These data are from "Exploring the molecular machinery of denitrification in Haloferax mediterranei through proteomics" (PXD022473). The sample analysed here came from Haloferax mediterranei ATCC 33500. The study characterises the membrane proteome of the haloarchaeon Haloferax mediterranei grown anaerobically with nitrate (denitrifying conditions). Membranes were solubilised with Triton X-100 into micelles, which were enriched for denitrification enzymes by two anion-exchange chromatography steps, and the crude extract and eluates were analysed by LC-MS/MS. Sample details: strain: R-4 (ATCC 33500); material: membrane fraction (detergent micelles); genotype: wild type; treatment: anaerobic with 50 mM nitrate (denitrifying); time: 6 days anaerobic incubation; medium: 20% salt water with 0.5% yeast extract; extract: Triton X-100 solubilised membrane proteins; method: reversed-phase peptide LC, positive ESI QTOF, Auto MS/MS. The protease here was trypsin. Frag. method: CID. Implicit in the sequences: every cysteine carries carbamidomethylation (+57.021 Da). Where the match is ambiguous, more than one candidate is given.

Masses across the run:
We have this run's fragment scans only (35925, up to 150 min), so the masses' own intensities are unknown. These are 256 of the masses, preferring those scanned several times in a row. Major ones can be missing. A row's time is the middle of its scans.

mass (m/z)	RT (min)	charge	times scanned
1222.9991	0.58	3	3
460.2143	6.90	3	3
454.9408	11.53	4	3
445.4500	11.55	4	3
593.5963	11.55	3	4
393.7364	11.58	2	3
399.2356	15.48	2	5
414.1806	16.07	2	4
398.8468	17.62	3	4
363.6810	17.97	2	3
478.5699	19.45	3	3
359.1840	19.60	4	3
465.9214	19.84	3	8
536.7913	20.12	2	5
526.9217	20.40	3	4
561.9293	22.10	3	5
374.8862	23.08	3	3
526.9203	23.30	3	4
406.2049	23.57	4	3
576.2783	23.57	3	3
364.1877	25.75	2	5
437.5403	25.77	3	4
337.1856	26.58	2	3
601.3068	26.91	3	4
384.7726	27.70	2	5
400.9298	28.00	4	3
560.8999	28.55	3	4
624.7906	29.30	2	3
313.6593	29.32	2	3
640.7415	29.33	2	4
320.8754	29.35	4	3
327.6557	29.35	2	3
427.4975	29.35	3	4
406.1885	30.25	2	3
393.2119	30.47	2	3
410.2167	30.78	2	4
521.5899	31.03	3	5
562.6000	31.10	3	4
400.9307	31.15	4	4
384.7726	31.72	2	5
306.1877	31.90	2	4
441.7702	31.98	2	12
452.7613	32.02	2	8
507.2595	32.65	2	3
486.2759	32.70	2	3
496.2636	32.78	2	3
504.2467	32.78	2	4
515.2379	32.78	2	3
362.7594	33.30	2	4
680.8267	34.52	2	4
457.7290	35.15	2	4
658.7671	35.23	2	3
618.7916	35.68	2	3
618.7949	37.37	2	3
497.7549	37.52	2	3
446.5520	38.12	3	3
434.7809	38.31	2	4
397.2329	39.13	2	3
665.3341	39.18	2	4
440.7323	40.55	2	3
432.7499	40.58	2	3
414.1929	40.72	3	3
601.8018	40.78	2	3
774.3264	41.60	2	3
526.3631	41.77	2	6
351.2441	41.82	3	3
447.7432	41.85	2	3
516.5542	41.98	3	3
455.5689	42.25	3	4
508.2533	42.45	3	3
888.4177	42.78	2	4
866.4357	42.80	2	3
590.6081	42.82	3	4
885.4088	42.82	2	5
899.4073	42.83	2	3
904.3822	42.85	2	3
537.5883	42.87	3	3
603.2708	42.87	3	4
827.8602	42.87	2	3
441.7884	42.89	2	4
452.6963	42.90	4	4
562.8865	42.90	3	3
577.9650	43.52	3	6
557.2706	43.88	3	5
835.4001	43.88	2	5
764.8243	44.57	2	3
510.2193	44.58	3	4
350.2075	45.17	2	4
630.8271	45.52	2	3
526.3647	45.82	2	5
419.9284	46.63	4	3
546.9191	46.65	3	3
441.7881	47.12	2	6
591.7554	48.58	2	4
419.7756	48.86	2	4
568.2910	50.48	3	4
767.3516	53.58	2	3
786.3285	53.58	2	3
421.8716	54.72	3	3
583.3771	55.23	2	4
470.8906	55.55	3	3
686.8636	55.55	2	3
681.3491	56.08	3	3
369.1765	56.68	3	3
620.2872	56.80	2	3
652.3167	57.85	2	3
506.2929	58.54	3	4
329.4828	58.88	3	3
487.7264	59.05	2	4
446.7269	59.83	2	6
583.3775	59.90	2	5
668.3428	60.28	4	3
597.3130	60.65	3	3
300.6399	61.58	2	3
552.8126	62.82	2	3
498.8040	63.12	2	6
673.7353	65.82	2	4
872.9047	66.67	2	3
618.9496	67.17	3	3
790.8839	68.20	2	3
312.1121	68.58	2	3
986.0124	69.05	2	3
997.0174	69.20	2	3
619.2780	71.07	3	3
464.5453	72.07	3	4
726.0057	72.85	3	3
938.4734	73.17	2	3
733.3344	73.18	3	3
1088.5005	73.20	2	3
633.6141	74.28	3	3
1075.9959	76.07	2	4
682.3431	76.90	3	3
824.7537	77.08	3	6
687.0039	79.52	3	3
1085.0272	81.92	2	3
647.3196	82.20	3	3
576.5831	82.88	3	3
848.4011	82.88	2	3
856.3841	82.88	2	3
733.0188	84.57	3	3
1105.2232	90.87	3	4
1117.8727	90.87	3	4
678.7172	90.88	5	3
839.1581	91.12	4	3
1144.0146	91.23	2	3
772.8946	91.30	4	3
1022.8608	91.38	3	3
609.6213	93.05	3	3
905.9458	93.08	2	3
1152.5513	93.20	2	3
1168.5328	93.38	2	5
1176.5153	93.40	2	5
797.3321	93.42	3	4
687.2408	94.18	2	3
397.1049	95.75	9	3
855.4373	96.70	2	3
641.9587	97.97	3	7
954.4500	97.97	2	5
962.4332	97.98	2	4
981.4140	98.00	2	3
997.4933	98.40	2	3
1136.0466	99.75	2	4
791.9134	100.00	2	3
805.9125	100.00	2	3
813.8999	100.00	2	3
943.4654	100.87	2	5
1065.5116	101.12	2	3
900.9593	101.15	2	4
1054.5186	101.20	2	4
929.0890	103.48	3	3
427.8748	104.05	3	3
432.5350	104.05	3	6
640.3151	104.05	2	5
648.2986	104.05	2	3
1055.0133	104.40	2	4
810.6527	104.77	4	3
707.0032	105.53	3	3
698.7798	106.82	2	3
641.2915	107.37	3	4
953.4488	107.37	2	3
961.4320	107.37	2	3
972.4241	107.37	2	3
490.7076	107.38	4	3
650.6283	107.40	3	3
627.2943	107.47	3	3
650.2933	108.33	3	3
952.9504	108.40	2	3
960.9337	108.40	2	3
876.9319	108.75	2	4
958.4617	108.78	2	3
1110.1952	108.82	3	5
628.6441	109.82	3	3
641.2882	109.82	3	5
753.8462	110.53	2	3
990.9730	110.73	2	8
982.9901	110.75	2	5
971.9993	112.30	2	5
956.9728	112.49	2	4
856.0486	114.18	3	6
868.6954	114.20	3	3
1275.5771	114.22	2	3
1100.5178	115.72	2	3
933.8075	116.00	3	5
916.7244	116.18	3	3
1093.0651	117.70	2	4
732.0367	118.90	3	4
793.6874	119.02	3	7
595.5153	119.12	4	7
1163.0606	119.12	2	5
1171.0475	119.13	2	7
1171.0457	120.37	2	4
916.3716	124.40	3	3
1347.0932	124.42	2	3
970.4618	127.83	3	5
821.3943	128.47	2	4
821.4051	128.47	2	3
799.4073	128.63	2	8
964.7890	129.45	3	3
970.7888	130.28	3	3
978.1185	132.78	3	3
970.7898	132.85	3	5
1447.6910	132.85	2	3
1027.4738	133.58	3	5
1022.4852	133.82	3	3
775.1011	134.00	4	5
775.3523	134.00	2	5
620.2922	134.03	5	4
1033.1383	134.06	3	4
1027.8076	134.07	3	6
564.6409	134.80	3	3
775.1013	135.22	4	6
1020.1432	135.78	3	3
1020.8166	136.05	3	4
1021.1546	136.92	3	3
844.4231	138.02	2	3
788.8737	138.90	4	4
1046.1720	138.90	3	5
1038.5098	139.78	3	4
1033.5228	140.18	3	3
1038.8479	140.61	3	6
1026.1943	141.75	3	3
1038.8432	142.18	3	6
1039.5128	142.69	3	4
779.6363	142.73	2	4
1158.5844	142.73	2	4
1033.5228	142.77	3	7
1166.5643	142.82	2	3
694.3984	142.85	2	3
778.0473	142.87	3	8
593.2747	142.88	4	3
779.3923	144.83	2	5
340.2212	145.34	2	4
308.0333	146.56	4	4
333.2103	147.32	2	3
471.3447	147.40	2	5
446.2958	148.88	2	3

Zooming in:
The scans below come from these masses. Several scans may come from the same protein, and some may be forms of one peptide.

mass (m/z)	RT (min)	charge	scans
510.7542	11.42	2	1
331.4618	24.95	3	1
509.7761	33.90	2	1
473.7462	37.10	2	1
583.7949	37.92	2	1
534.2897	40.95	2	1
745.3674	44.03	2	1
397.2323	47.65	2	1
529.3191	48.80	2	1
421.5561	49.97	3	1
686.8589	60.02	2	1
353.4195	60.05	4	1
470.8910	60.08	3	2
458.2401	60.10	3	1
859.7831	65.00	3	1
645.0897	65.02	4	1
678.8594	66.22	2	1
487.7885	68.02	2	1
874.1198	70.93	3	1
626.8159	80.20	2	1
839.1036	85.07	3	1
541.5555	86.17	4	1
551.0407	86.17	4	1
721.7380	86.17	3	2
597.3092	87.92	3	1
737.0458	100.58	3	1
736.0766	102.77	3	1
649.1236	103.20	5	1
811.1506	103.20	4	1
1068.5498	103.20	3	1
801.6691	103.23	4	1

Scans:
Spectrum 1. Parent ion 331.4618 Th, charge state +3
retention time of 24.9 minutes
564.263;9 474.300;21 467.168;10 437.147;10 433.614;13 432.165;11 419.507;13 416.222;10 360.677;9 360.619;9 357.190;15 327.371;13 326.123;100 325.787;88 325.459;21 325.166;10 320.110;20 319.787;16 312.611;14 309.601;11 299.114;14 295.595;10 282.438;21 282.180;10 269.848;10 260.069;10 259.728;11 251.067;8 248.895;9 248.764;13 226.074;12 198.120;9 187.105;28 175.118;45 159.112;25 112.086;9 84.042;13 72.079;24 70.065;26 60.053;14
Match: unidentified

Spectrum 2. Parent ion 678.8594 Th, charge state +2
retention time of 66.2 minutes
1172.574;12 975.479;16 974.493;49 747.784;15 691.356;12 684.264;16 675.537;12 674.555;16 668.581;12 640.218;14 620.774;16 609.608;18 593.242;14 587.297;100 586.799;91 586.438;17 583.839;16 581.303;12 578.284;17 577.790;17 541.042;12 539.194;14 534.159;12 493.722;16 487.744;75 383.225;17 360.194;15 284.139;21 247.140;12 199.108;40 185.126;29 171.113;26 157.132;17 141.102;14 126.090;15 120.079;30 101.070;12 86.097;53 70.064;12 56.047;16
Match: LAPTPWVMTANR (0.90)
Ions assigned:
1172.574;12(y10) 975.479;16(?) 974.493;49(y8) 747.784;15(?) 691.356;12(y6) 684.264;16(?) 675.537;12(?) 674.555;16(?) 668.581;12(?) 640.218;14(?) 620.774;16(?) 609.608;18(?) 593.242;14(?) 587.297;100(y10++ isotope) 586.799;91(y10++) 586.438;17(?) 583.839;16(?) 581.303;12(internal PTPWV) 578.284;17(y10-NH3++) 577.790;17(y10-H2O++) 541.042;12(?) 539.194;14(?) 534.159;12(?) 493.722;16(?) 487.744;75(y8++) 383.225;17(b4) 360.194;15(y3) 284.139;21(internal PW) 247.140;12(?) 199.108;40(?) 185.126;29(b2) 171.113;26(?) 157.132;17(a2) 141.102;14(?) 126.090;15(?) 120.079;30(?) 101.070;12(?) 86.097;53(L/I immonium) 70.064;12(P immonium) 56.047;16(?)

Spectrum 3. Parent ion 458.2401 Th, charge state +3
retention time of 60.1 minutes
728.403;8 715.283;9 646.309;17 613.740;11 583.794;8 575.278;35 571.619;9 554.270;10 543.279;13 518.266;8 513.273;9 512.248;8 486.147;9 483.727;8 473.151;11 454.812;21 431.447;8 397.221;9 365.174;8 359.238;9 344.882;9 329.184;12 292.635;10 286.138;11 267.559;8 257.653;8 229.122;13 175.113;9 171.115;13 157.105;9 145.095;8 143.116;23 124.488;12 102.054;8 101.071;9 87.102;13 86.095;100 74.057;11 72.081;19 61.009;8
Match: GLVDAGLTAGDIDR (0.90)
Ions assigned:
728.403;8(?) 715.283;9(?) 646.309;17(y6) 613.740;11(?) 583.794;8(?) 575.278;35(y5) 571.619;9(?) 554.270;10(?) 543.279;13(y11-H2O++) 518.266;8(y4) 513.273;9(b6) 512.248;8(?) 486.147;9(?) 483.727;8(?) 473.151;11(?) 454.812;21(?) 431.447;8(?) 397.221;9(?) 365.174;8(y7-H2O++) 359.238;9(?) 344.882;9(?) 329.184;12(?) 292.635;10(?) 286.138;11(?) 267.559;8(?) 257.653;8(?) 229.122;13(internal DI) 175.113;9(?) 171.115;13(b2) 157.105;9(?) 145.095;8(?) 143.116;23(a2) 124.488;12(?) 102.054;8(?) 101.071;9(?) 87.102;13(?) 86.095;100(L/I immonium) 74.057;11(?) 72.081;19(V immonium) 61.009;8(?)

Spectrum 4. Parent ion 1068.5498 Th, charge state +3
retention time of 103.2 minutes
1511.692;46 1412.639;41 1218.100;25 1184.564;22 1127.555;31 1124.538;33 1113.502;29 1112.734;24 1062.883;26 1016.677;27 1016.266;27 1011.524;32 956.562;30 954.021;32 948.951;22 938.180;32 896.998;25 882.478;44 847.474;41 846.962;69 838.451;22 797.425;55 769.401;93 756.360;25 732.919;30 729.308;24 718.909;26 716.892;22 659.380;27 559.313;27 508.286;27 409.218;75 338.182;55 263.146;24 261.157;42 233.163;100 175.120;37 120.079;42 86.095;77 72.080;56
Match: LFSPLLERPTNPVEVVNDGDELGGFVAYR (0.90)
Ions assigned:
1511.692;46(y14) 1412.639;41(y13) 1218.100;25(?) 1184.564;22(?) 1127.555;31(?) 1124.538;33(y21++) 1113.502;29(?) 1112.734;24(?) 1062.883;26(p-NH3+++) 1016.677;27(?) 1016.266;27(?) 1011.524;32(y9) 956.562;30(b8) 954.021;32(?) 948.951;22(?) 938.180;32(?) 896.998;25(?) 882.478;44(y8) 847.474;41(?) 846.962;69(b15++) 838.451;22(b15-NH3++) 797.425;55(b14++) 769.401;93(y7) 756.360;25(y14++) 732.919;30(b13++) 729.308;24(?) 718.909;26(?) 716.892;22(?) 659.380;27(?) 559.313;27(?) 508.286;27(y4) 409.218;75(y3) 338.182;55(y2) 263.146;24(?) 261.157;42(b2) 233.163;100(a2) 175.120;37(y1) 120.079;42(F immonium) 86.095;77(L/I immonium) 72.080;56(V immonium)

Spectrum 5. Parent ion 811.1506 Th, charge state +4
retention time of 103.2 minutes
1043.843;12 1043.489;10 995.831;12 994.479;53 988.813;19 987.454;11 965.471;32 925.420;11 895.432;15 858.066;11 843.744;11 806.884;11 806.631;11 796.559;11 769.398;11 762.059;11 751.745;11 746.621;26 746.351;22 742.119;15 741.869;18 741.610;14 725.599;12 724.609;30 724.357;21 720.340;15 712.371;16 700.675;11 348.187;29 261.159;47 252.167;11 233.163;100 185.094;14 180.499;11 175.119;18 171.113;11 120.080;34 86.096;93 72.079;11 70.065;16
Match: LFSPLLERPTNPVEVVNDGDELGGFVAYR with a calcium ion in place of two protons (+37.947 Da) (unlocalised) (0.40)
Ions assigned:
1043.843;12(?) 1043.489;10(y28+++) 995.831;12(?) 994.479;53(y27+++) 988.813;19(?) 987.454;11(y18++) 965.471;32(y26+++) 925.420;11(?) 895.432;15(y24+++) 858.066;11(?) 843.744;11(?) 806.884;11(p-NH3++++) 806.631;11(?) 796.559;11(?) 769.398;11(y7) 762.059;11(?) 751.745;11(?) 746.621;26(?) 746.351;22(?) 742.119;15(?) 741.869;18(?) 741.610;14(?) 725.599;12(?) 724.609;30(y26++++ isotope) 724.357;21(y26++++) 720.340;15(?) 712.371;16(y6) 700.675;11(?) 348.187;29(b3) 261.159;47(b2) 252.167;11(?) 233.163;100(a2) 185.094;14(?) 180.499;11(?) 175.119;18(y1) 171.113;11(internal LG) 120.080;34(F immonium) 86.096;93(L/I immonium) 72.079;11(V immonium) 70.065;16(P immonium)

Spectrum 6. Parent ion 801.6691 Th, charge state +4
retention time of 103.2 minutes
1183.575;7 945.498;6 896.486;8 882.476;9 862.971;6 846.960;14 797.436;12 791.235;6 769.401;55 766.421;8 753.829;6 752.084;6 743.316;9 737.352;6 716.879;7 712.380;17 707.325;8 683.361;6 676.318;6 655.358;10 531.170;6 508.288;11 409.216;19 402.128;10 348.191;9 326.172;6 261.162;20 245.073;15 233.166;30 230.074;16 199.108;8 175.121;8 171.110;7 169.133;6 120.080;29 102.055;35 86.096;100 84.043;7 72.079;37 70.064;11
Same neutral mass as scan 4, at another charge and at about the same time. Shared peaks include scan 4's b2, b14++, b15++, y1, y3, y4, y7 and y8.
Match: LFSPLLERPTNPVEVVNDGDELGGFVAYR (0.90)
Ions assigned:
1183.575;7(y11) 945.498;6(?) 896.486;8(?) 882.476;9(y8) 862.971;6(?) 846.960;14(b15++) 797.436;12(b14++) 791.235;6(?) 769.401;55(y7) 766.421;8(?) 753.829;6(?) 752.084;6(?) 743.316;9(?) 737.352;6(?) 716.879;7(?) 712.380;17(y6) 707.325;8(?) 683.361;6(?) 676.318;6(?) 655.358;10(y5) 531.170;6(?) 508.288;11(y4) 409.216;19(y3) 402.128;10(internal NDGD) 348.191;9(b3) 326.172;6(internal PVE) 261.162;20(b2) 245.073;15(?) 233.166;30(a2) 230.074;16(?) 199.108;8(internal PT) 175.121;8(y1) 171.110;7(?) 169.133;6(?) 120.080;29(F immonium) 102.055;35(E immonium) 86.096;100(L/I immonium) 84.043;7(E-H2O immonium) 72.079;37(V immonium) 70.064;11(P immonium)

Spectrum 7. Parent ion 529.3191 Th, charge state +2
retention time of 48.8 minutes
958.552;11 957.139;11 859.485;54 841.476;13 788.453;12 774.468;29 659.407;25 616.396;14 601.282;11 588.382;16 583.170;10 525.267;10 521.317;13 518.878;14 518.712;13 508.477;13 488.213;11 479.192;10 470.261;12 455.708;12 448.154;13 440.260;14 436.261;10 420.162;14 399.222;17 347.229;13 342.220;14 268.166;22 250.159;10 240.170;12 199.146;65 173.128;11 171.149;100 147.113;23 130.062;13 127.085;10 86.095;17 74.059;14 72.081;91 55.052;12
Match: VVAEAAGLSLK (0.99)
Ions assigned:
958.552;11(y10) 957.139;11(?) 859.485;54(y9) 841.476;13(y9-H2O) 788.453;12(y8) 774.468;29(?) 659.407;25(y7) 616.396;14(?) 601.282;11(?) 588.382;16(y6) 583.170;10(?) 525.267;10(?) 521.317;13(?) 518.878;14(?) 518.712;13(?) 508.477;13(?) 488.213;11(?) 479.192;10(?) 470.261;12(b5) 455.708;12(?) 448.154;13(?) 440.260;14(?) 436.261;10(?) 420.162;14(?) 399.222;17(b4) 347.229;13(y3) 342.220;14(?) 268.166;22(?) 250.159;10(?) 240.170;12(?) 199.146;65(b2) 173.128;11(?) 171.149;100(a2) 147.113;23(y1) 130.062;13(?) 127.085;10(?) 86.095;17(L/I immonium) 74.059;14(?) 72.081;91(V immonium) 55.052;12(?)

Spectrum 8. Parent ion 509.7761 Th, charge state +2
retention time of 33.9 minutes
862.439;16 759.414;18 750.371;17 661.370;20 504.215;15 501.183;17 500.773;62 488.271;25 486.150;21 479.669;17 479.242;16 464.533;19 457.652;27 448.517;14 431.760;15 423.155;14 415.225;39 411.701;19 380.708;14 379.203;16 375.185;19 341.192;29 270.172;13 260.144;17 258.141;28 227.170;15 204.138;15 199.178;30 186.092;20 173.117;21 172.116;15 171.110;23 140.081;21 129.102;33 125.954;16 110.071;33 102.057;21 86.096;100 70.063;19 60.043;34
Match: GLVGHVDHGK (0.40)
Ions assigned:
862.439;16(?) 759.414;18(?) 750.371;17(?) 661.370;20(?) 504.215;15(?) 501.183;17(?) 500.773;62(p-H2O++) 488.271;25(?) 486.150;21(?) 479.669;17(?) 479.242;16(?) 464.533;19(?) 457.652;27(?) 448.517;14(?) 431.760;15(?) 423.155;14(?) 415.225;39(?) 411.701;19(?) 380.708;14(?) 379.203;16(?) 375.185;19(y7++) 341.192;29(y3) 270.172;13(?) 260.144;17(?) 258.141;28(?) 227.170;15(?) 204.138;15(y2) 199.178;30(?) 186.092;20(?) 173.117;21(?) 172.116;15(?) 171.110;23(b2) 140.081;21(?) 129.102;33(y1-H2O) 125.954;16(?) 110.071;33(H immonium) 102.057;21(?) 86.096;100(L/I immonium) 70.063;19(?) 60.043;34(?)

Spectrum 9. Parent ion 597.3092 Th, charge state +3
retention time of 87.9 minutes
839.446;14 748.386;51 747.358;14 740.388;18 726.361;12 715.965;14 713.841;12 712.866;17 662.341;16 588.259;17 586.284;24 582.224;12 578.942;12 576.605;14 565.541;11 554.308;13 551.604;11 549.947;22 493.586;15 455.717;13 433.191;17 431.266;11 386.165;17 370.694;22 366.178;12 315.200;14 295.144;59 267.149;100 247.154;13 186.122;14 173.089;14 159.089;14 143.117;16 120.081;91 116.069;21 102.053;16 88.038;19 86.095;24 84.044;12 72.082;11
Match: FFATVAENAVWEHLR (0.90)
Ions assigned:
839.446;14(y6) 748.386;51(y13++) 747.358;14(?) 740.388;18(y5) 726.361;12(?) 715.965;14(?) 713.841;12(?) 712.866;17(y12++) 662.341;16(y11++) 588.259;17(?) 586.284;24(?) 582.224;12(?) 578.942;12(?) 576.605;14(?) 565.541;11(?) 554.308;13(y4) 551.604;11(?) 549.947;22(?) 493.586;15(?) 455.717;13(?) 433.191;17(?) 431.266;11(?) 386.165;17(internal AENA) 370.694;22(y5++) 366.178;12(b3) 315.200;14(?) 295.144;59(b2) 267.149;100(a2) 247.154;13(?) 186.122;14(?) 173.089;14(?) 159.089;14(?) 143.117;16(?) 120.081;91(F immonium) 116.069;21(?) 102.053;16(?) 88.038;19(?) 86.095;24(L/I immonium) 84.044;12(E-H2O immonium) 72.082;11(V immonium)

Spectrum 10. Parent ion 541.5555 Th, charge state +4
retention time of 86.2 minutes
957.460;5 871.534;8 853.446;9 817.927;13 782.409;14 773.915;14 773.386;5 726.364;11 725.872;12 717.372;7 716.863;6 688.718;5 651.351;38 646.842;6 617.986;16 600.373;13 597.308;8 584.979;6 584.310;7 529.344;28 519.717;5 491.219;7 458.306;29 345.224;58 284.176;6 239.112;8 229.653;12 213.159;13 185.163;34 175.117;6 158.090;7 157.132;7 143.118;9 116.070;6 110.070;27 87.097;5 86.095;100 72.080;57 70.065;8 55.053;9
Match: VLVTHYDLDHVGTLAALGLR (0.99)
Ions assigned:
957.460;5(?) 871.534;8(y9) 853.446;9(b16++) 817.927;13(b15++) 782.409;14(b14++) 773.915;14(?) 773.386;5(?) 726.364;11(?) 725.872;12(b13++) 717.372;7(?) 716.863;6(b13-H2O++) 688.718;5(y19+++) 651.351;38(?) 646.842;6(b11++) 617.986;16(y17+++) 600.373;13(y6) 597.308;8(b10++) 584.979;6(?) 584.310;7(y16+++) 529.344;28(y5) 519.717;5(?) 491.219;7(?) 458.306;29(y4) 345.224;58(y3) 284.176;6(?) 239.112;8(internal TH) 229.653;12(?) 213.159;13(b2) 185.163;34(a2) 175.117;6(y1) 158.090;7(y1-NH3) 157.132;7(?) 143.118;9(?) 116.070;6(?) 110.070;27(H immonium) 87.097;5(L/I immonium isotope) 86.095;100(L/I immonium) 72.080;57(V immonium) 70.065;8(?) 55.053;9(?)

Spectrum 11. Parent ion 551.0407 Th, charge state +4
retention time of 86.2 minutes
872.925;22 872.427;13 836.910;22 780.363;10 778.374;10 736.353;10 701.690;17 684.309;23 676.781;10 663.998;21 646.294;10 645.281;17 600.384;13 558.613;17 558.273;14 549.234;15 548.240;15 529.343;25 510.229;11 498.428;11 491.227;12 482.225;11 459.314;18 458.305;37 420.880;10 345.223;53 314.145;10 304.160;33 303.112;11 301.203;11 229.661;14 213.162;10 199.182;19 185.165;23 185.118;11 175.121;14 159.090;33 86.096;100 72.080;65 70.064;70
Match: VLVTHYDLDHVGTLAALGLR plus a calcium ion in place of two protons (+37.947 Da), site not determined (0.40)
Ions assigned:
872.925;22(b16++ isotope) 872.427;13(b16++) 836.910;22(b15++) 780.363;10(?) 778.374;10(?) 736.353;10(y14-NH3++) 701.690;17(?) 684.309;23(?) 676.781;10(?) 663.998;21(?) 646.294;10(?) 645.281;17(?) 600.384;13(y6) 558.613;17(?) 558.273;14(b15+++) 549.234;15(?) 548.240;15(?) 529.343;25(y5) 510.229;11(?) 498.428;11(?) 491.227;12(?) 482.225;11(?) 459.314;18(?) 458.305;37(y4) 420.880;10(?) 345.223;53(y3) 314.145;10(?) 304.160;33(?) 303.112;11(?) 301.203;11(?) 229.661;14(y4++) 213.162;10(b2) 199.182;19(?) 185.165;23(a2) 185.118;11(?) 175.121;14(y1) 159.090;33(?) 86.096;100(L/I immonium) 72.080;65(V immonium) 70.064;70(?)

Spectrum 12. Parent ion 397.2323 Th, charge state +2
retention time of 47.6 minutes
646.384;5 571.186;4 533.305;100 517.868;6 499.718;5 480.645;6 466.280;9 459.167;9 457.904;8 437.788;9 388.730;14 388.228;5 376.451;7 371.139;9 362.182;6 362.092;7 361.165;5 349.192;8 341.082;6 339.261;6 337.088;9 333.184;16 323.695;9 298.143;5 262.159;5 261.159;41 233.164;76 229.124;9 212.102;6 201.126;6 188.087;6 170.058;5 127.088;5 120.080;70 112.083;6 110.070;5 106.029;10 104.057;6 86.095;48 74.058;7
Match: unassigned

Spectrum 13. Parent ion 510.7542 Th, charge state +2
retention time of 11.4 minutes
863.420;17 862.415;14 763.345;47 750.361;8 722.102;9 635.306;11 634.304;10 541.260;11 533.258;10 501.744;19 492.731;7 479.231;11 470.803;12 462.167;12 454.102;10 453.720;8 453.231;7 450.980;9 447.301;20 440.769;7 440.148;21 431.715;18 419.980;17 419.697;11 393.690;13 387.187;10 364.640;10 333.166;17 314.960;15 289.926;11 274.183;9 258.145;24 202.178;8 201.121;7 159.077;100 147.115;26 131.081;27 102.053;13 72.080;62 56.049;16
Match: LSGETASAER (0.45)
Ions assigned:
863.420;17(?) 862.415;14(?) 763.345;47(y7) 750.361;8(?) 722.102;9(?) 635.306;11(?) 634.304;10(y6) 541.260;11(b6-H2O) 533.258;10(y5) 501.744;19(p-H2O++) 492.731;7(?) 479.231;11(?) 470.803;12(?) 462.167;12(?) 454.102;10(?) 453.720;8(?) 453.231;7(?) 450.980;9(?) 447.301;20(?) 440.769;7(?) 440.148;21(?) 431.715;18(?) 419.980;17(?) 419.697;11(?) 393.690;13(?) 387.187;10(b4) 364.640;10(?) 333.166;17(?) 314.960;15(?) 289.926;11(?) 274.183;9(?) 258.145;24(b3) 202.178;8(?) 201.121;7(b2) 159.077;100(?) 147.115;26(?) 131.081;27(?) 102.053;13(E immonium) 72.080;62(?) 56.049;16(?)

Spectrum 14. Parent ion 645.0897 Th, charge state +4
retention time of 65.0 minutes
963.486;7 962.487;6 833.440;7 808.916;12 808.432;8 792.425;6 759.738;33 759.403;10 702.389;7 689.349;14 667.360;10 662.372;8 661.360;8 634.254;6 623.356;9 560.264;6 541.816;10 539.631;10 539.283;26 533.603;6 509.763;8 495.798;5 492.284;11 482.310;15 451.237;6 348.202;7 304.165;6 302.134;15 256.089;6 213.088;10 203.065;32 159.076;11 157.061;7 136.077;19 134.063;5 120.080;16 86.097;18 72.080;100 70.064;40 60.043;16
Match: SDVPIHIAEPDASYVTGQSKPPIR (0.90)
Ions assigned:
963.486;7(?) 962.487;6(b9) 833.440;7(b8) 808.916;12(?) 808.432;8(y15++) 792.425;6(y22+++) 759.738;33(?) 759.403;10(y21+++) 702.389;7(y13++) 689.349;14(y19+++) 667.360;10(?) 662.372;8(?) 661.360;8(internal PIHIAE) 634.254;6(?) 623.356;9(y11++) 560.264;6(?) 541.816;10(y10++) 539.631;10(?) 539.283;26(y15+++) 533.603;6(?) 509.763;8(?) 495.798;5(?) 492.284;11(y9++) 482.310;15(y4) 451.237;6(?) 348.202;7(internal PIH) 304.165;6(?) 302.134;15(b3) 256.089;6(?) 213.088;10(internal PD) 203.065;32(b2) 159.076;11(internal AS) 157.061;7(?) 136.077;19(Y immonium) 134.063;5(?) 120.080;16(?) 86.097;18(L/I immonium) 72.080;100(V immonium) 70.064;40(P immonium) 60.043;16(?)

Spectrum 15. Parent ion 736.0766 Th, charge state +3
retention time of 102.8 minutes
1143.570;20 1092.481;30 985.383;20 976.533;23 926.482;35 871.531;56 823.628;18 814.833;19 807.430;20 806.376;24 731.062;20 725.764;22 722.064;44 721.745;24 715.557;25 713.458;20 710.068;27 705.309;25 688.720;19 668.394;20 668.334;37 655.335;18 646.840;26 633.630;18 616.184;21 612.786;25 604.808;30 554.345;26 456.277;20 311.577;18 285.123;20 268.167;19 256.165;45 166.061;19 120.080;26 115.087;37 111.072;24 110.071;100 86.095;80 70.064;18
Match: (carb)-VLVTHYDLDHVGTLAALGLR (0.40)
Ions assigned:
1143.570;20(?) 1092.481;30(?) 985.383;20(?) 976.533;23(?) 926.482;35(y17++) 871.531;56(y9) 823.628;18(?) 814.833;19(?) 807.430;20(y15++) 806.376;24(?) 731.062;20(?) 725.764;22(?) 722.064;44(?) 721.745;24(?) 715.557;25(?) 713.458;20(y7) 710.068;27(?) 705.309;25(?) 688.720;19(?) 668.394;20(y13++) 668.334;37(b11++) 655.335;18(?) 646.840;26(?) 633.630;18(?) 616.184;21(?) 612.786;25(?) 604.808;30(?) 554.345;26(y11++) 456.277;20(b4) 311.577;18(?) 285.123;20(?) 268.167;19(?) 256.165;45(b2) 166.061;19(?) 120.080;26(?) 115.087;37(a1) 111.072;24(?) 110.071;100(H immonium) 86.095;80(L/I immonium) 70.064;18(?)

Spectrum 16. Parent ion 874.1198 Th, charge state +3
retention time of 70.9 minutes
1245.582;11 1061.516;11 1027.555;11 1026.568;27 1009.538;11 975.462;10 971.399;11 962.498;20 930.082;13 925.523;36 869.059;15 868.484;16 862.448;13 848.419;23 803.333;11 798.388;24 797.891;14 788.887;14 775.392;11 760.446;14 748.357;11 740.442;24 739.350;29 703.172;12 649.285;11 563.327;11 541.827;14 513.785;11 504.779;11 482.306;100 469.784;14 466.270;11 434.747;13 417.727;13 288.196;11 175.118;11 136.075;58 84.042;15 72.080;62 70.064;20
Match: SDVPIHIAEPDASYVTGQSK(carb)PPIR (0.40)
Ions assigned:
1245.582;11(?) 1061.516;11(b20-NH3++) 1027.555;11(?) 1026.568;27(y9) 1009.538;11(y9-NH3) 975.462;10(b19-H2O++) 971.399;11(?) 962.498;20(b9) 930.082;13(?) 925.523;36(y8) 869.059;15(?) 868.484;16(y7) 862.448;13(?) 848.419;23(b16++) 803.333;11(?) 798.388;24(b15++ isotope) 797.891;14(b15++) 788.887;14(b15-H2O++) 775.392;11(?) 760.446;14(?) 748.357;11(b14++) 740.442;24(y6) 739.350;29(b14-H2O++) 703.172;12(?) 649.285;11(?) 563.327;11(y10++) 541.827;14(?) 513.785;11(y9++) 504.779;11(y9-H2O++) 482.306;100(y4) 469.784;14(?) 466.270;11(?) 434.747;13(y7++) 417.727;13(?) 288.196;11(?) 175.118;11(y1) 136.075;58(Y immonium) 84.042;15(?) 72.080;62(V immonium) 70.064;20(P immonium)

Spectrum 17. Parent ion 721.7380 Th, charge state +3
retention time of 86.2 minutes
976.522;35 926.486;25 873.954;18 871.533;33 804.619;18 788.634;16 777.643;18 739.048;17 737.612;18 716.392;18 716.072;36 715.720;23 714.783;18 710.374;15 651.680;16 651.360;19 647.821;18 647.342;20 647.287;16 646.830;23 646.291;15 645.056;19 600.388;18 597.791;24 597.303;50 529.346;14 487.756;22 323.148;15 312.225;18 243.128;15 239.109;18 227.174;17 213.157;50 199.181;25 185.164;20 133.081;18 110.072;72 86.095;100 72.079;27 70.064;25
Same neutral mass as scan 10, at another charge and at about the same time. Recurring here: that scan's b2, b10++, b11++, y5 and y9.
Match: VLVTHYDLDHVGTLAALGLR (0.90)
Ions assigned:
976.522;35(?) 926.486;25(y17++) 873.954;18(?) 871.533;33(y9) 804.619;18(?) 788.634;16(?) 777.643;18(?) 739.048;17(?) 737.612;18(?) 716.392;18(?) 716.072;36(p-NH3+++) 715.720;23(p-H2O+++) 714.783;18(?) 710.374;15(?) 651.680;16(?) 651.360;19(?) 647.821;18(?) 647.342;20(?) 647.287;16(?) 646.830;23(b11++) 646.291;15(?) 645.056;19(?) 600.388;18(y6) 597.791;24(?) 597.303;50(b10++) 529.346;14(y5) 487.756;22(?) 323.148;15(?) 312.225;18(b3) 243.128;15(?) 239.109;18(?) 227.174;17(?) 213.157;50(b2) 199.181;25(?) 185.164;20(a2) 133.081;18(?) 110.072;72(H immonium) 86.095;100(L/I immonium) 72.079;27(V immonium) 70.064;25(?)

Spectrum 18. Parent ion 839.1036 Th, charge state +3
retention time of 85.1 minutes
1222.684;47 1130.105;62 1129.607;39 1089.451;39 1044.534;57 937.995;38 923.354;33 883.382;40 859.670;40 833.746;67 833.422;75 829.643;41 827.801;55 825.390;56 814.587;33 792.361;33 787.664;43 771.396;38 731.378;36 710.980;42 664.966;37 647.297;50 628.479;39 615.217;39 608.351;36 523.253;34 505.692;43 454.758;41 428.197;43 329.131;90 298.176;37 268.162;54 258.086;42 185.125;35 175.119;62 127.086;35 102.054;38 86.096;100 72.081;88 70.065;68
Match: CPAVDVIATGHGDPILQYGYGALK (0.90)
Ions assigned:
1222.684;47(y11) 1130.105;62(y22++ isotope) 1129.607;39(y22++) 1089.451;39(?) 1044.534;57(y20++) 937.995;38(?) 923.354;33(?) 883.382;40(?) 859.670;40(?) 833.746;67(?) 833.422;75(p-NH3+++) 829.643;41(?) 827.801;55(?) 825.390;56(?) 814.587;33(?) 792.361;33(?) 787.664;43(?) 771.396;38(y7) 731.378;36(?) 710.980;42(?) 664.966;37(?) 647.297;50(b13++) 628.479;39(?) 615.217;39(?) 608.351;36(y6) 523.253;34(?) 505.692;43(?) 454.758;41(?) 428.197;43(b4) 329.131;90(b3) 298.176;37(?) 268.162;54(?) 258.086;42(b2) 185.125;35(?) 175.119;62(?) 127.086;35(?) 102.054;38(?) 86.096;100(L/I immonium) 72.081;88(V immonium) 70.065;68(P immonium)

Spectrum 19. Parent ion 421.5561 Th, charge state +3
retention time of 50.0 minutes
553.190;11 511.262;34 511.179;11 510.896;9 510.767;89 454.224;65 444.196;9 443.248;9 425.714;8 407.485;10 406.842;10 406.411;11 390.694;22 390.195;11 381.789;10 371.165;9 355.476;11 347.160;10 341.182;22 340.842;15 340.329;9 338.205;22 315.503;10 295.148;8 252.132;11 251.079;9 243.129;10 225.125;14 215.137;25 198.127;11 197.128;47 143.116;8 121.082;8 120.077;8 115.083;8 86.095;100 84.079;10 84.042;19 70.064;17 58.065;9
Match: ELLGAFEGDRR (0.90)
Ions assigned:
553.190;11(?) 511.262;34(?) 511.179;11(?) 510.896;9(?) 510.767;89(y9++) 454.224;65(y8++) 444.196;9(?) 443.248;9(?) 425.714;8(y7++) 407.485;10(?) 406.842;10(?) 406.411;11(?) 390.694;22(?) 390.195;11(y6++) 381.789;10(?) 371.165;9(?) 355.476;11(?) 347.160;10(?) 341.182;22(?) 340.842;15(?) 340.329;9(?) 338.205;22(b3-H2O) 315.503;10(?) 295.148;8(?) 252.132;11(?) 251.079;9(?) 243.129;10(y4-H2O++) 225.125;14(b2-H2O) 215.137;25(a2) 198.127;11(?) 197.128;47(?) 143.116;8(?) 121.082;8(?) 120.077;8(?) 115.083;8(?) 86.095;100(L/I immonium) 84.079;10(?) 84.042;19(?) 70.064;17(?) 58.065;9(?)

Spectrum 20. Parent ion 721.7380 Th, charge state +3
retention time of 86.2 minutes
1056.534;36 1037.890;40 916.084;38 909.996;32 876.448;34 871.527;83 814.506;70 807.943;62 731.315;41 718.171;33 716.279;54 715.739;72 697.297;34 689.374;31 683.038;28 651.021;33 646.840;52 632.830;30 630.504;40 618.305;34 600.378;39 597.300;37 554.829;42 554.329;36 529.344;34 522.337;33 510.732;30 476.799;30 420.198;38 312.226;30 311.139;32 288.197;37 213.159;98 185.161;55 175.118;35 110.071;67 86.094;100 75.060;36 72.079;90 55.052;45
Same precursor as scan 17 and at about the same time. The peaks in common include scan 17's b2, b3, b10++, b11++, y5, y6 and y9.
Match: VLVTHYDLDHVGTLAALGLR (0.99)
Ions assigned:
1056.534;36(b9) 1037.890;40(?) 916.084;38(?) 909.996;32(b17++) 876.448;34(?) 871.527;83(y9) 814.506;70(y8) 807.943;62(?) 731.315;41(?) 718.171;33(?) 716.279;54(?) 715.739;72(p-H2O+++) 697.297;34(?) 689.374;31(?) 683.038;28(?) 651.021;33(?) 646.840;52(b11++) 632.830;30(?) 630.504;40(?) 618.305;34(?) 600.378;39(y6) 597.300;37(b10++) 554.829;42(y11++ isotope) 554.329;36(y11++) 529.344;34(y5) 522.337;33(?) 510.732;30(?) 476.799;30(y10-H2O++) 420.198;38(?) 312.226;30(b3) 311.139;32(?) 288.197;37(y2) 213.159;98(b2) 185.161;55(a2) 175.118;35(y1) 110.071;67(H immonium) 86.094;100(L/I immonium) 75.060;36(?) 72.079;90(V immonium) 55.052;45(?)

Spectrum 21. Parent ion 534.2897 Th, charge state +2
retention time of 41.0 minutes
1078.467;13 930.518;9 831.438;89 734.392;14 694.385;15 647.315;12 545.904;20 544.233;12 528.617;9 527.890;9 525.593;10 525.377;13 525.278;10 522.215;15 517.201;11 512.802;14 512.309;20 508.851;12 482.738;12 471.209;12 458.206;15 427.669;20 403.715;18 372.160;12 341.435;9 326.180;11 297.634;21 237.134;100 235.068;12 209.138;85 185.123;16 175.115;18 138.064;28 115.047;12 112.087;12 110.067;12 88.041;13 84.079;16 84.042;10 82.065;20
Match: HVPSVEMIR (0.70)
Ions assigned:
1078.467;13(?) 930.518;9(y8) 831.438;89(y7) 734.392;14(y6) 694.385;15(?) 647.315;12(?) 545.904;20(?) 544.233;12(?) 528.617;9(?) 527.890;9(?) 525.593;10(?) 525.377;13(?) 525.278;10(p-H2O++) 522.215;15(?) 517.201;11(?) 512.802;14(?) 512.309;20(?) 508.851;12(?) 482.738;12(?) 471.209;12(?) 458.206;15(?) 427.669;20(?) 403.715;18(?) 372.160;12(?) 341.435;9(?) 326.180;11(?) 297.634;21(?) 237.134;100(b2) 235.068;12(?) 209.138;85(a2) 185.123;16(?) 175.115;18(?) 138.064;28(?) 115.047;12(?) 112.087;12(R-NH3 immonium) 110.067;12(?) 88.041;13(?) 84.079;16(?) 84.042;10(?) 82.065;20(?)

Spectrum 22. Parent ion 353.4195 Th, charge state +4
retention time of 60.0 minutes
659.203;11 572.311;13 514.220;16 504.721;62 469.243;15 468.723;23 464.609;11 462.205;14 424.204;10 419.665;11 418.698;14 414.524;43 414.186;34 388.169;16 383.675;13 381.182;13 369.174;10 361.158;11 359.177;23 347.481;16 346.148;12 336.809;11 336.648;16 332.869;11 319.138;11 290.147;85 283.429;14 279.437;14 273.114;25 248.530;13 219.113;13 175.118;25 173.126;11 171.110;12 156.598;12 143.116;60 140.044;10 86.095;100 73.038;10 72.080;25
Match: not identified

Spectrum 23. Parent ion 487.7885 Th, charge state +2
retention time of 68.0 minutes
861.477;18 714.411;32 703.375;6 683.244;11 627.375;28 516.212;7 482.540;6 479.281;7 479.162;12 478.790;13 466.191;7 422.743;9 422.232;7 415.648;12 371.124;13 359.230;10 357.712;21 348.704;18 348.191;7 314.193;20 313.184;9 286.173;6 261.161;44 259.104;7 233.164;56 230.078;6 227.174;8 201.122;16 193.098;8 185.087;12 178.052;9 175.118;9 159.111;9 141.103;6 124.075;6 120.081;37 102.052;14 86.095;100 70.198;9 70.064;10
Relative to scan 6, this peptide measures about 2229.08 Da lighter. Shared peaks include scan 6's b2, b3 and y1.
Match: LFSPLLER (0.90)
Ions assigned:
861.477;18(y7) 714.411;32(y6) 703.375;6(?) 683.244;11(?) 627.375;28(y5) 516.212;7(?) 482.540;6(?) 479.281;7(p-NH3++) 479.162;12(?) 478.790;13(p-H2O++) 466.191;7(?) 422.743;9(?) 422.232;7(y7-H2O++) 415.648;12(?) 371.124;13(?) 359.230;10(?) 357.712;21(y6++) 348.704;18(y6-H2O++) 348.191;7(b3) 314.193;20(y5++) 313.184;9(?) 286.173;6(?) 261.161;44(b2) 259.104;7(?) 233.164;56(a2) 230.078;6(?) 227.174;8(internal LL) 201.122;16(?) 193.098;8(?) 185.087;12(?) 178.052;9(?) 175.118;9(y1) 159.111;9(?) 141.103;6(?) 124.075;6(?) 120.081;37(F immonium) 102.052;14(?) 86.095;100(L/I immonium) 70.198;9(?) 70.064;10(P immonium)

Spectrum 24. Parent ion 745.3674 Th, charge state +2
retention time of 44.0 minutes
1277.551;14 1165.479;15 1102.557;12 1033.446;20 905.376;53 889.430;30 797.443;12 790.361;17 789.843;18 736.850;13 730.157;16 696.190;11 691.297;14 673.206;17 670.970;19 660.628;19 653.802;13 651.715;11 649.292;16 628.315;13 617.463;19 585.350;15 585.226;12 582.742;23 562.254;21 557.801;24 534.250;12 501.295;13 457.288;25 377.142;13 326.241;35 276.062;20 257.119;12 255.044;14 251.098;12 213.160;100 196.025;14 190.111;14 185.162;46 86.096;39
Match: IVIMQGGYHGAQES (0.35)
Ions assigned:
1277.551;14(y12) 1165.479;15(?) 1102.557;12(?) 1033.446;20(y10) 905.376;53(y9) 889.430;30(?) 797.443;12(?) 790.361;17(?) 789.843;18(?) 736.850;13(p-NH3++) 730.157;16(?) 696.190;11(?) 691.297;14(?) 673.206;17(?) 670.970;19(?) 660.628;19(?) 653.802;13(?) 651.715;11(?) 649.292;16(?) 628.315;13(b12++) 617.463;19(?) 585.350;15(b5) 585.226;12(?) 582.742;23(y11++) 562.254;21(?) 557.801;24(?) 534.250;12(?) 501.295;13(?) 457.288;25(b4) 377.142;13(?) 326.241;35(b3) 276.062;20(?) 257.119;12(?) 255.044;14(?) 251.098;12(?) 213.160;100(b2) 196.025;14(?) 190.111;14(?) 185.162;46(a2) 86.096;39(L/I immonium)

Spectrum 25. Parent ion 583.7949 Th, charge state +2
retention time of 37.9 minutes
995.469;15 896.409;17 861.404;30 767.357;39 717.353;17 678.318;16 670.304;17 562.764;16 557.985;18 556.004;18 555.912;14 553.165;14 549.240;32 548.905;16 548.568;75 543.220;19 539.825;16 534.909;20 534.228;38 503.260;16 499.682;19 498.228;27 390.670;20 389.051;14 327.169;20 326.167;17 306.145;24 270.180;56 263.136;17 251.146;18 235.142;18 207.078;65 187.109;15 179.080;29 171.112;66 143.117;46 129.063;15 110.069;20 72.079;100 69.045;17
Match: AVVEASEDFAK picked at isotope +1 (0.25)
Ions assigned:
995.469;15(y9) 896.409;17(y8) 861.404;30(?) 767.357;39(y7) 717.353;17(?) 678.318;16(y6-H2O) 670.304;17(?) 562.764;16(?) 557.985;18(?) 556.004;18(?) 555.912;14(?) 553.165;14(?) 549.240;32(?) 548.905;16(?) 548.568;75(?) 543.220;19(?) 539.825;16(?) 534.909;20(?) 534.228;38(?) 503.260;16(?) 499.682;19(?) 498.228;27(y9++) 390.670;20(?) 389.051;14(?) 327.169;20(?) 326.167;17(?) 306.145;24(?) 270.180;56(b3) 263.136;17(?) 251.146;18(?) 235.142;18(?) 207.078;65(?) 187.109;15(?) 179.080;29(?) 171.112;66(b2) 143.117;46(a2) 129.063;15(?) 110.069;20(?) 72.079;100(V immonium) 69.045;17(?)

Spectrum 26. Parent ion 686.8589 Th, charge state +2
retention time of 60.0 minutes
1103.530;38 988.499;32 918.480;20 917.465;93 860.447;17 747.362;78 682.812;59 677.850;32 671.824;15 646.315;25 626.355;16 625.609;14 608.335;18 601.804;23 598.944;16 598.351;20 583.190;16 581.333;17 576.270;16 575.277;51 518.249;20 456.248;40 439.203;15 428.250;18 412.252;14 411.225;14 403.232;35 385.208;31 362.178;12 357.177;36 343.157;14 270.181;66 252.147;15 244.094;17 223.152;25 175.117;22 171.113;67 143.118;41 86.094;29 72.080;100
The same neutral mass as scan 3, at another charge and at about the same time. Shared peaks include scan 3's b2, y5 and y6.
Match: GLVDAGLTAGDIDR (0.99)
Ions assigned:
1103.530;38(y11) 988.499;32(y10) 918.480;20(?) 917.465;93(y9) 860.447;17(y8) 747.362;78(y7) 682.812;59(?) 677.850;32(p-H2O++) 671.824;15(?) 646.315;25(y6) 626.355;16(b7) 625.609;14(?) 608.335;18(b7-H2O) 601.804;23(y12++) 598.944;16(?) 598.351;20(a7) 583.190;16(?) 581.333;17(?) 576.270;16(?) 575.277;51(y5) 518.249;20(y4) 456.248;40(b5) 439.203;15(?) 428.250;18(a5) 412.252;14(?) 411.225;14(?) 403.232;35(y3) 385.208;31(b4) 362.178;12(?) 357.177;36(internal DAGL) 343.157;14(?) 270.181;66(b3) 252.147;15(?) 244.094;17(internal DAG) 223.152;25(?) 175.117;22(y1) 171.113;67(b2) 143.118;41(a2) 86.094;29(L/I immonium) 72.080;100(V immonium)

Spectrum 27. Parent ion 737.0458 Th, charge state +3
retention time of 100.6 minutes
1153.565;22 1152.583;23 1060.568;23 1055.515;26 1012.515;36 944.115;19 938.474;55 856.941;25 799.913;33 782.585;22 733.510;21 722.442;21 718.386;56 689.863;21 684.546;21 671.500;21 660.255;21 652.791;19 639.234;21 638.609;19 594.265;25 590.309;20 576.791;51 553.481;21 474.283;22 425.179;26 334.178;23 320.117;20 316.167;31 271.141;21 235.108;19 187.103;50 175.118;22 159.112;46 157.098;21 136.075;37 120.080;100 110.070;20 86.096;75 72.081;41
Match: VSFYNYGLLPEHSLDWIR (0.90)
Ions assigned:
1153.565;22(?) 1152.583;23(y9) 1060.568;23(?) 1055.515;26(y8) 1012.515;36(?) 944.115;19(?) 938.474;55(y15++) 856.941;25(y14++) 799.913;33(y13++) 782.585;22(?) 733.510;21(?) 722.442;21(?) 718.386;56(y12++) 689.863;21(?) 684.546;21(?) 671.500;21(?) 660.255;21(?) 652.791;19(?) 639.234;21(?) 638.609;19(?) 594.265;25(b5-NH3) 590.309;20(?) 576.791;51(y9++) 553.481;21(?) 474.283;22(y3) 425.179;26(internal FYN) 334.178;23(b3) 320.117;20(?) 316.167;31(b3-H2O) 271.141;21(?) 235.108;19(internal SF) 187.103;50(?) 175.118;22(y1) 159.112;46(a2) 157.098;21(?) 136.075;37(Y immonium) 120.080;100(F immonium) 110.070;20(H immonium) 86.096;75(L/I immonium) 72.081;41(V immonium)

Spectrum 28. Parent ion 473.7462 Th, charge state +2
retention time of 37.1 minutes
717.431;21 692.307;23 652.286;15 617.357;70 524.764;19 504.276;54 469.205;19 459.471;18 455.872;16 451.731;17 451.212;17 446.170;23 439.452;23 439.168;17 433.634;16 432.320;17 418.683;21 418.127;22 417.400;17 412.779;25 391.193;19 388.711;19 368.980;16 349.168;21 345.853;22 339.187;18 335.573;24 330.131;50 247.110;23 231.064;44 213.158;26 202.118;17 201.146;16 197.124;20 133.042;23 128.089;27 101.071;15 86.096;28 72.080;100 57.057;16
Match: DDVLLESR (0.95)
Ions assigned:
717.431;21(?) 692.307;23(?) 652.286;15(?) 617.357;70(y5) 524.764;19(?) 504.276;54(y4) 469.205;19(?) 459.471;18(?) 455.872;16(?) 451.731;17(?) 451.212;17(?) 446.170;23(?) 439.452;23(?) 439.168;17(?) 433.634;16(?) 432.320;17(?) 418.683;21(?) 418.127;22(?) 417.400;17(?) 412.779;25(?) 391.193;19(y3) 388.711;19(?) 368.980;16(?) 349.168;21(?) 345.853;22(?) 339.187;18(?) 335.573;24(?) 330.131;50(b3) 247.110;23(?) 231.064;44(b2) 213.158;26(?) 202.118;17(?) 201.146;16(?) 197.124;20(?) 133.042;23(?) 128.089;27(?) 101.071;15(?) 86.096;28(L/I immonium) 72.080;100(V immonium) 57.057;16(?)

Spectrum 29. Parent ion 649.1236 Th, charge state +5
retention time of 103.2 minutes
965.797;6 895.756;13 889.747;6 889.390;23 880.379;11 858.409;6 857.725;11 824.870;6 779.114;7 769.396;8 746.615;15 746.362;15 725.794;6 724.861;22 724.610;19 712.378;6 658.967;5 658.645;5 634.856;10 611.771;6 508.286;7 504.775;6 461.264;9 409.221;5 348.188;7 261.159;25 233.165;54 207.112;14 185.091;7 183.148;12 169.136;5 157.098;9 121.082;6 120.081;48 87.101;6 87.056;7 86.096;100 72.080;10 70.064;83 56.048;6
Match: LFSPLLERPTNPVEVVNDGDELGGFVAYR + a calcium ion in place of two protons (+37.947 Da) (site open) (0.40)
Ions assigned:
965.797;6(?) 895.756;13(?) 889.747;6(?) 889.390;23(y16++) 880.379;11(y16-H2O++) 858.409;6(?) 857.725;11(y23+++) 824.870;6(y15++) 779.114;7(?) 769.396;8(y7) 746.615;15(?) 746.362;15(?) 725.794;6(y13++) 724.861;22(?) 724.610;19(?) 712.378;6(y6) 658.967;5(?) 658.645;5(?) 634.856;10(b11++) 611.771;6(?) 508.286;7(y4) 504.775;6(?) 461.264;9(?) 409.221;5(y3) 348.188;7(b3) 261.159;25(b2) 233.165;54(a2) 207.112;14(?) 185.091;7(internal SP) 183.148;12(?) 169.136;5(?) 157.098;9(internal SP-CO) 121.082;6(F immonium isotope) 120.081;48(F immonium) 87.101;6(?) 87.056;7(N immonium) 86.096;100(L/I immonium) 72.080;10(V immonium) 70.064;83(P immonium) 56.048;6(?)

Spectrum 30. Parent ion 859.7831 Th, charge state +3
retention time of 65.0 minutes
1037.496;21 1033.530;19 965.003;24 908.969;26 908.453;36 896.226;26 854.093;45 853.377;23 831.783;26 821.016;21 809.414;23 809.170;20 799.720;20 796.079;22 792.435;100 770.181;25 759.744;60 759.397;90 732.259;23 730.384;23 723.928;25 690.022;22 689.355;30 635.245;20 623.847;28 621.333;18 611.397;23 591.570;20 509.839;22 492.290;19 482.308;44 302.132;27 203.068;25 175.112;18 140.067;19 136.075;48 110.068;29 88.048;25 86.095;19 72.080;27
The same neutral mass as scan 14, at another charge and at about the same time. The peaks in common include scan 14's b2, b3, y4, y9++ and y21+++.
Match: SDVPIHIAEPDASYVTGQSKPPIR (0.90)
Ions assigned:
1037.496;21(?) 1033.530;19(y19++) 965.003;24(y18++) 908.969;26(?) 908.453;36(y17++) 896.226;26(?) 854.093;45(p-NH3+++) 853.377;23(?) 831.783;26(?) 821.016;21(?) 809.414;23(?) 809.170;20(?) 799.720;20(?) 796.079;22(?) 792.435;100(?) 770.181;25(?) 759.744;60(?) 759.397;90(y21+++) 732.259;23(?) 730.384;23(?) 723.928;25(?) 690.022;22(?) 689.355;30(?) 635.245;20(?) 623.847;28(?) 621.333;18(?) 611.397;23(?) 591.570;20(?) 509.839;22(?) 492.290;19(y9++) 482.308;44(y4) 302.132;27(b3) 203.068;25(b2) 175.112;18(?) 140.067;19(?) 136.075;48(Y immonium) 110.068;29(?) 88.048;25(?) 86.095;19(L/I immonium) 72.080;27(V immonium)

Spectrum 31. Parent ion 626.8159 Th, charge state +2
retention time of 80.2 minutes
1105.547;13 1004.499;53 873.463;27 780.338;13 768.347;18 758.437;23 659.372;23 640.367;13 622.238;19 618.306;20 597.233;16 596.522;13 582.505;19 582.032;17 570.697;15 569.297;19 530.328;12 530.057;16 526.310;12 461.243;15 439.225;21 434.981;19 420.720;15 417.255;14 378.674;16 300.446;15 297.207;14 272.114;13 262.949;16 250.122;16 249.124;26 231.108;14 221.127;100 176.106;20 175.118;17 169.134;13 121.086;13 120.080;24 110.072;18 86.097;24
Match: FTMDVELLER (0.99)
Ions assigned:
1105.547;13(y9) 1004.499;53(y8) 873.463;27(y7) 780.338;13(?) 768.347;18(?) 758.437;23(y6) 659.372;23(y5) 640.367;13(?) 622.238;19(?) 618.306;20(p-NH3++) 597.233;16(?) 596.522;13(?) 582.505;19(?) 582.032;17(?) 570.697;15(?) 569.297;19(?) 530.328;12(y4) 530.057;16(?) 526.310;12(?) 461.243;15(?) 439.225;21(?) 434.981;19(?) 420.720;15(?) 417.255;14(?) 378.674;16(?) 300.446;15(?) 297.207;14(?) 272.114;13(?) 262.949;16(?) 250.122;16(?) 249.124;26(b2) 231.108;14(?) 221.127;100(a2) 176.106;20(?) 175.118;17(y1) 169.134;13(?) 121.086;13(?) 120.080;24(F immonium) 110.072;18(?) 86.097;24(L/I immonium)

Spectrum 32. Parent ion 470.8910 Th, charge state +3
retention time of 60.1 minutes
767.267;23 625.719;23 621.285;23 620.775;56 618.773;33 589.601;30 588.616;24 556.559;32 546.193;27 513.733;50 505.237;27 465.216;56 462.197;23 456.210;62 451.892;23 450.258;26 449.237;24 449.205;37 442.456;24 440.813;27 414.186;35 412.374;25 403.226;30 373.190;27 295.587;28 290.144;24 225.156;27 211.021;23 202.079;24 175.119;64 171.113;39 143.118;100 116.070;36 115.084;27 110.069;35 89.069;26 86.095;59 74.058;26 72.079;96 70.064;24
Match: GLVDAGLTAGDIDR + a calcium ion in place of two protons (+37.947 Da) (site open) (0.35)
Ions assigned:
767.267;23(?) 625.719;23(?) 621.285;23(?) 620.775;56(y12++) 618.773;33(?) 589.601;30(?) 588.616;24(?) 556.559;32(?) 546.193;27(?) 513.733;50(y10++) 505.237;27(?) 465.216;56(p-NH3+++) 462.197;23(?) 456.210;62(?) 451.892;23(?) 450.258;26(?) 449.237;24(?) 449.205;37(?) 442.456;24(?) 440.813;27(?) 414.186;35(y12+++) 412.374;25(?) 403.226;30(y3) 373.190;27(?) 295.587;28(?) 290.144;24(y2) 225.156;27(?) 211.021;23(?) 202.079;24(?) 175.119;64(y1) 171.113;39(b2) 143.118;100(a2) 116.070;36(?) 115.084;27(?) 110.069;35(?) 89.069;26(?) 86.095;59(L/I immonium) 74.058;26(?) 72.079;96(V immonium) 70.064;24(?)

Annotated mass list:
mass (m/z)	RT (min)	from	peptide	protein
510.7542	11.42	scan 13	LSGETASAER (only a guess)	topA, if the peptide is right
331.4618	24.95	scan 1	unassigned	-
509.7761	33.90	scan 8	GLVGHVDHGK (only a guess)	eif2G, if the peptide is right
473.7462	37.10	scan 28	DDVLLESR	cmk
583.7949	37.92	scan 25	AVVEASEDFAK picked at isotope +1 (only a guess)	topA, if the peptide is right
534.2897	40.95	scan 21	HVPSVEMIR (uncertain)	hemL, if the peptide is right
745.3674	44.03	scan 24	IVIMQGGYHGAQES (only a guess)	hemL, if the peptide is right
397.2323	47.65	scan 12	unassigned	-
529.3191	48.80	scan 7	VVAEAAGLSLK	topA
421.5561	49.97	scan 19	ELLGAFEGDRR	topA
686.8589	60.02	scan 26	GLVDAGLTAGDIDR	gloB
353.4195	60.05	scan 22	unassigned	-
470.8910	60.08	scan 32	GLVDAGLTAGDIDR plus a calcium ion in place of two protons (+37.947 Da), site not determined (only a guess)	gloB, if the peptide is right
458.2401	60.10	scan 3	GLVDAGLTAGDIDR	gloB
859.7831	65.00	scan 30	SDVPIHIAEPDASYVTGQSKPPIR	gloB
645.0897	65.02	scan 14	SDVPIHIAEPDASYVTGQSKPPIR	gloB
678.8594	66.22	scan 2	LAPTPWVMTANR	gloB
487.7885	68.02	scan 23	LFSPLLER	gloB
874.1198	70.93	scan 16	SDVPIHIAEPDASYVTGQSK(carb)PPIR (only a guess)	gloB, if the peptide is right
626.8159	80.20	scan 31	FTMDVELLER	eif2G
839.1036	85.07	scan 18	CPAVDVIATGHGDPILQYGYGALK	gloB
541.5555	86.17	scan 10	VLVTHYDLDHVGTLAALGLR	gloB
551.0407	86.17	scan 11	VLVTHYDLDHVGTLAALGLR with a calcium ion in place of two protons (+37.947 Da) (unlocalised) (only a guess)	gloB, if the peptide is right
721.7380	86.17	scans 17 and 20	VLVTHYDLDHVGTLAALGLR	gloB
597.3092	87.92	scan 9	FFATVAENAVWEHLR	topA
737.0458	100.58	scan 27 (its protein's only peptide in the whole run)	VSFYNYGLLPEHSLDWIR	Uncharacterized protein (I3RAQ1) (rests on one peptide)
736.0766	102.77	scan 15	(carb)-VLVTHYDLDHVGTLAALGLR (only a guess)	gloB, if the peptide is right
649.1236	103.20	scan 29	LFSPLLERPTNPVEVVNDGDELGGFVAYR with a calcium ion in place of two protons (+37.947 Da) (unlocalised) (only a guess)	gloB, if the peptide is right
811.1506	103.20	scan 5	LFSPLLERPTNPVEVVNDGDELGGFVAYR with a calcium ion in place of two protons (+37.947 Da); the site is not settled (only a guess)	gloB, if the peptide is right
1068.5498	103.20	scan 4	LFSPLLERPTNPVEVVNDGDELGGFVAYR	gloB
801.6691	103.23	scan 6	LFSPLLERPTNPVEVVNDGDELGGFVAYR	gloB

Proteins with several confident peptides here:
- Scans 2, 3, 4, 6, 10, 14, 17, 18, 20, 23, 26 and 30: 7 peptides of MBL fold metallo-hydrolase (gloB, I3R3E3). These scans cover residues 44-101, 110-138, 170-181 and 195-218 of its 224 residues. Scans 5, 11, 15, 16, 29 and 32 may belong here too.
- Scans 7, 9 and 19: 3 peptides of DNA topoisomerase 1 (topA, I3R2A8). These scans cover residues 342-352 and 408-433 of its 855 residues. Scans 13 and 25 may belong here too.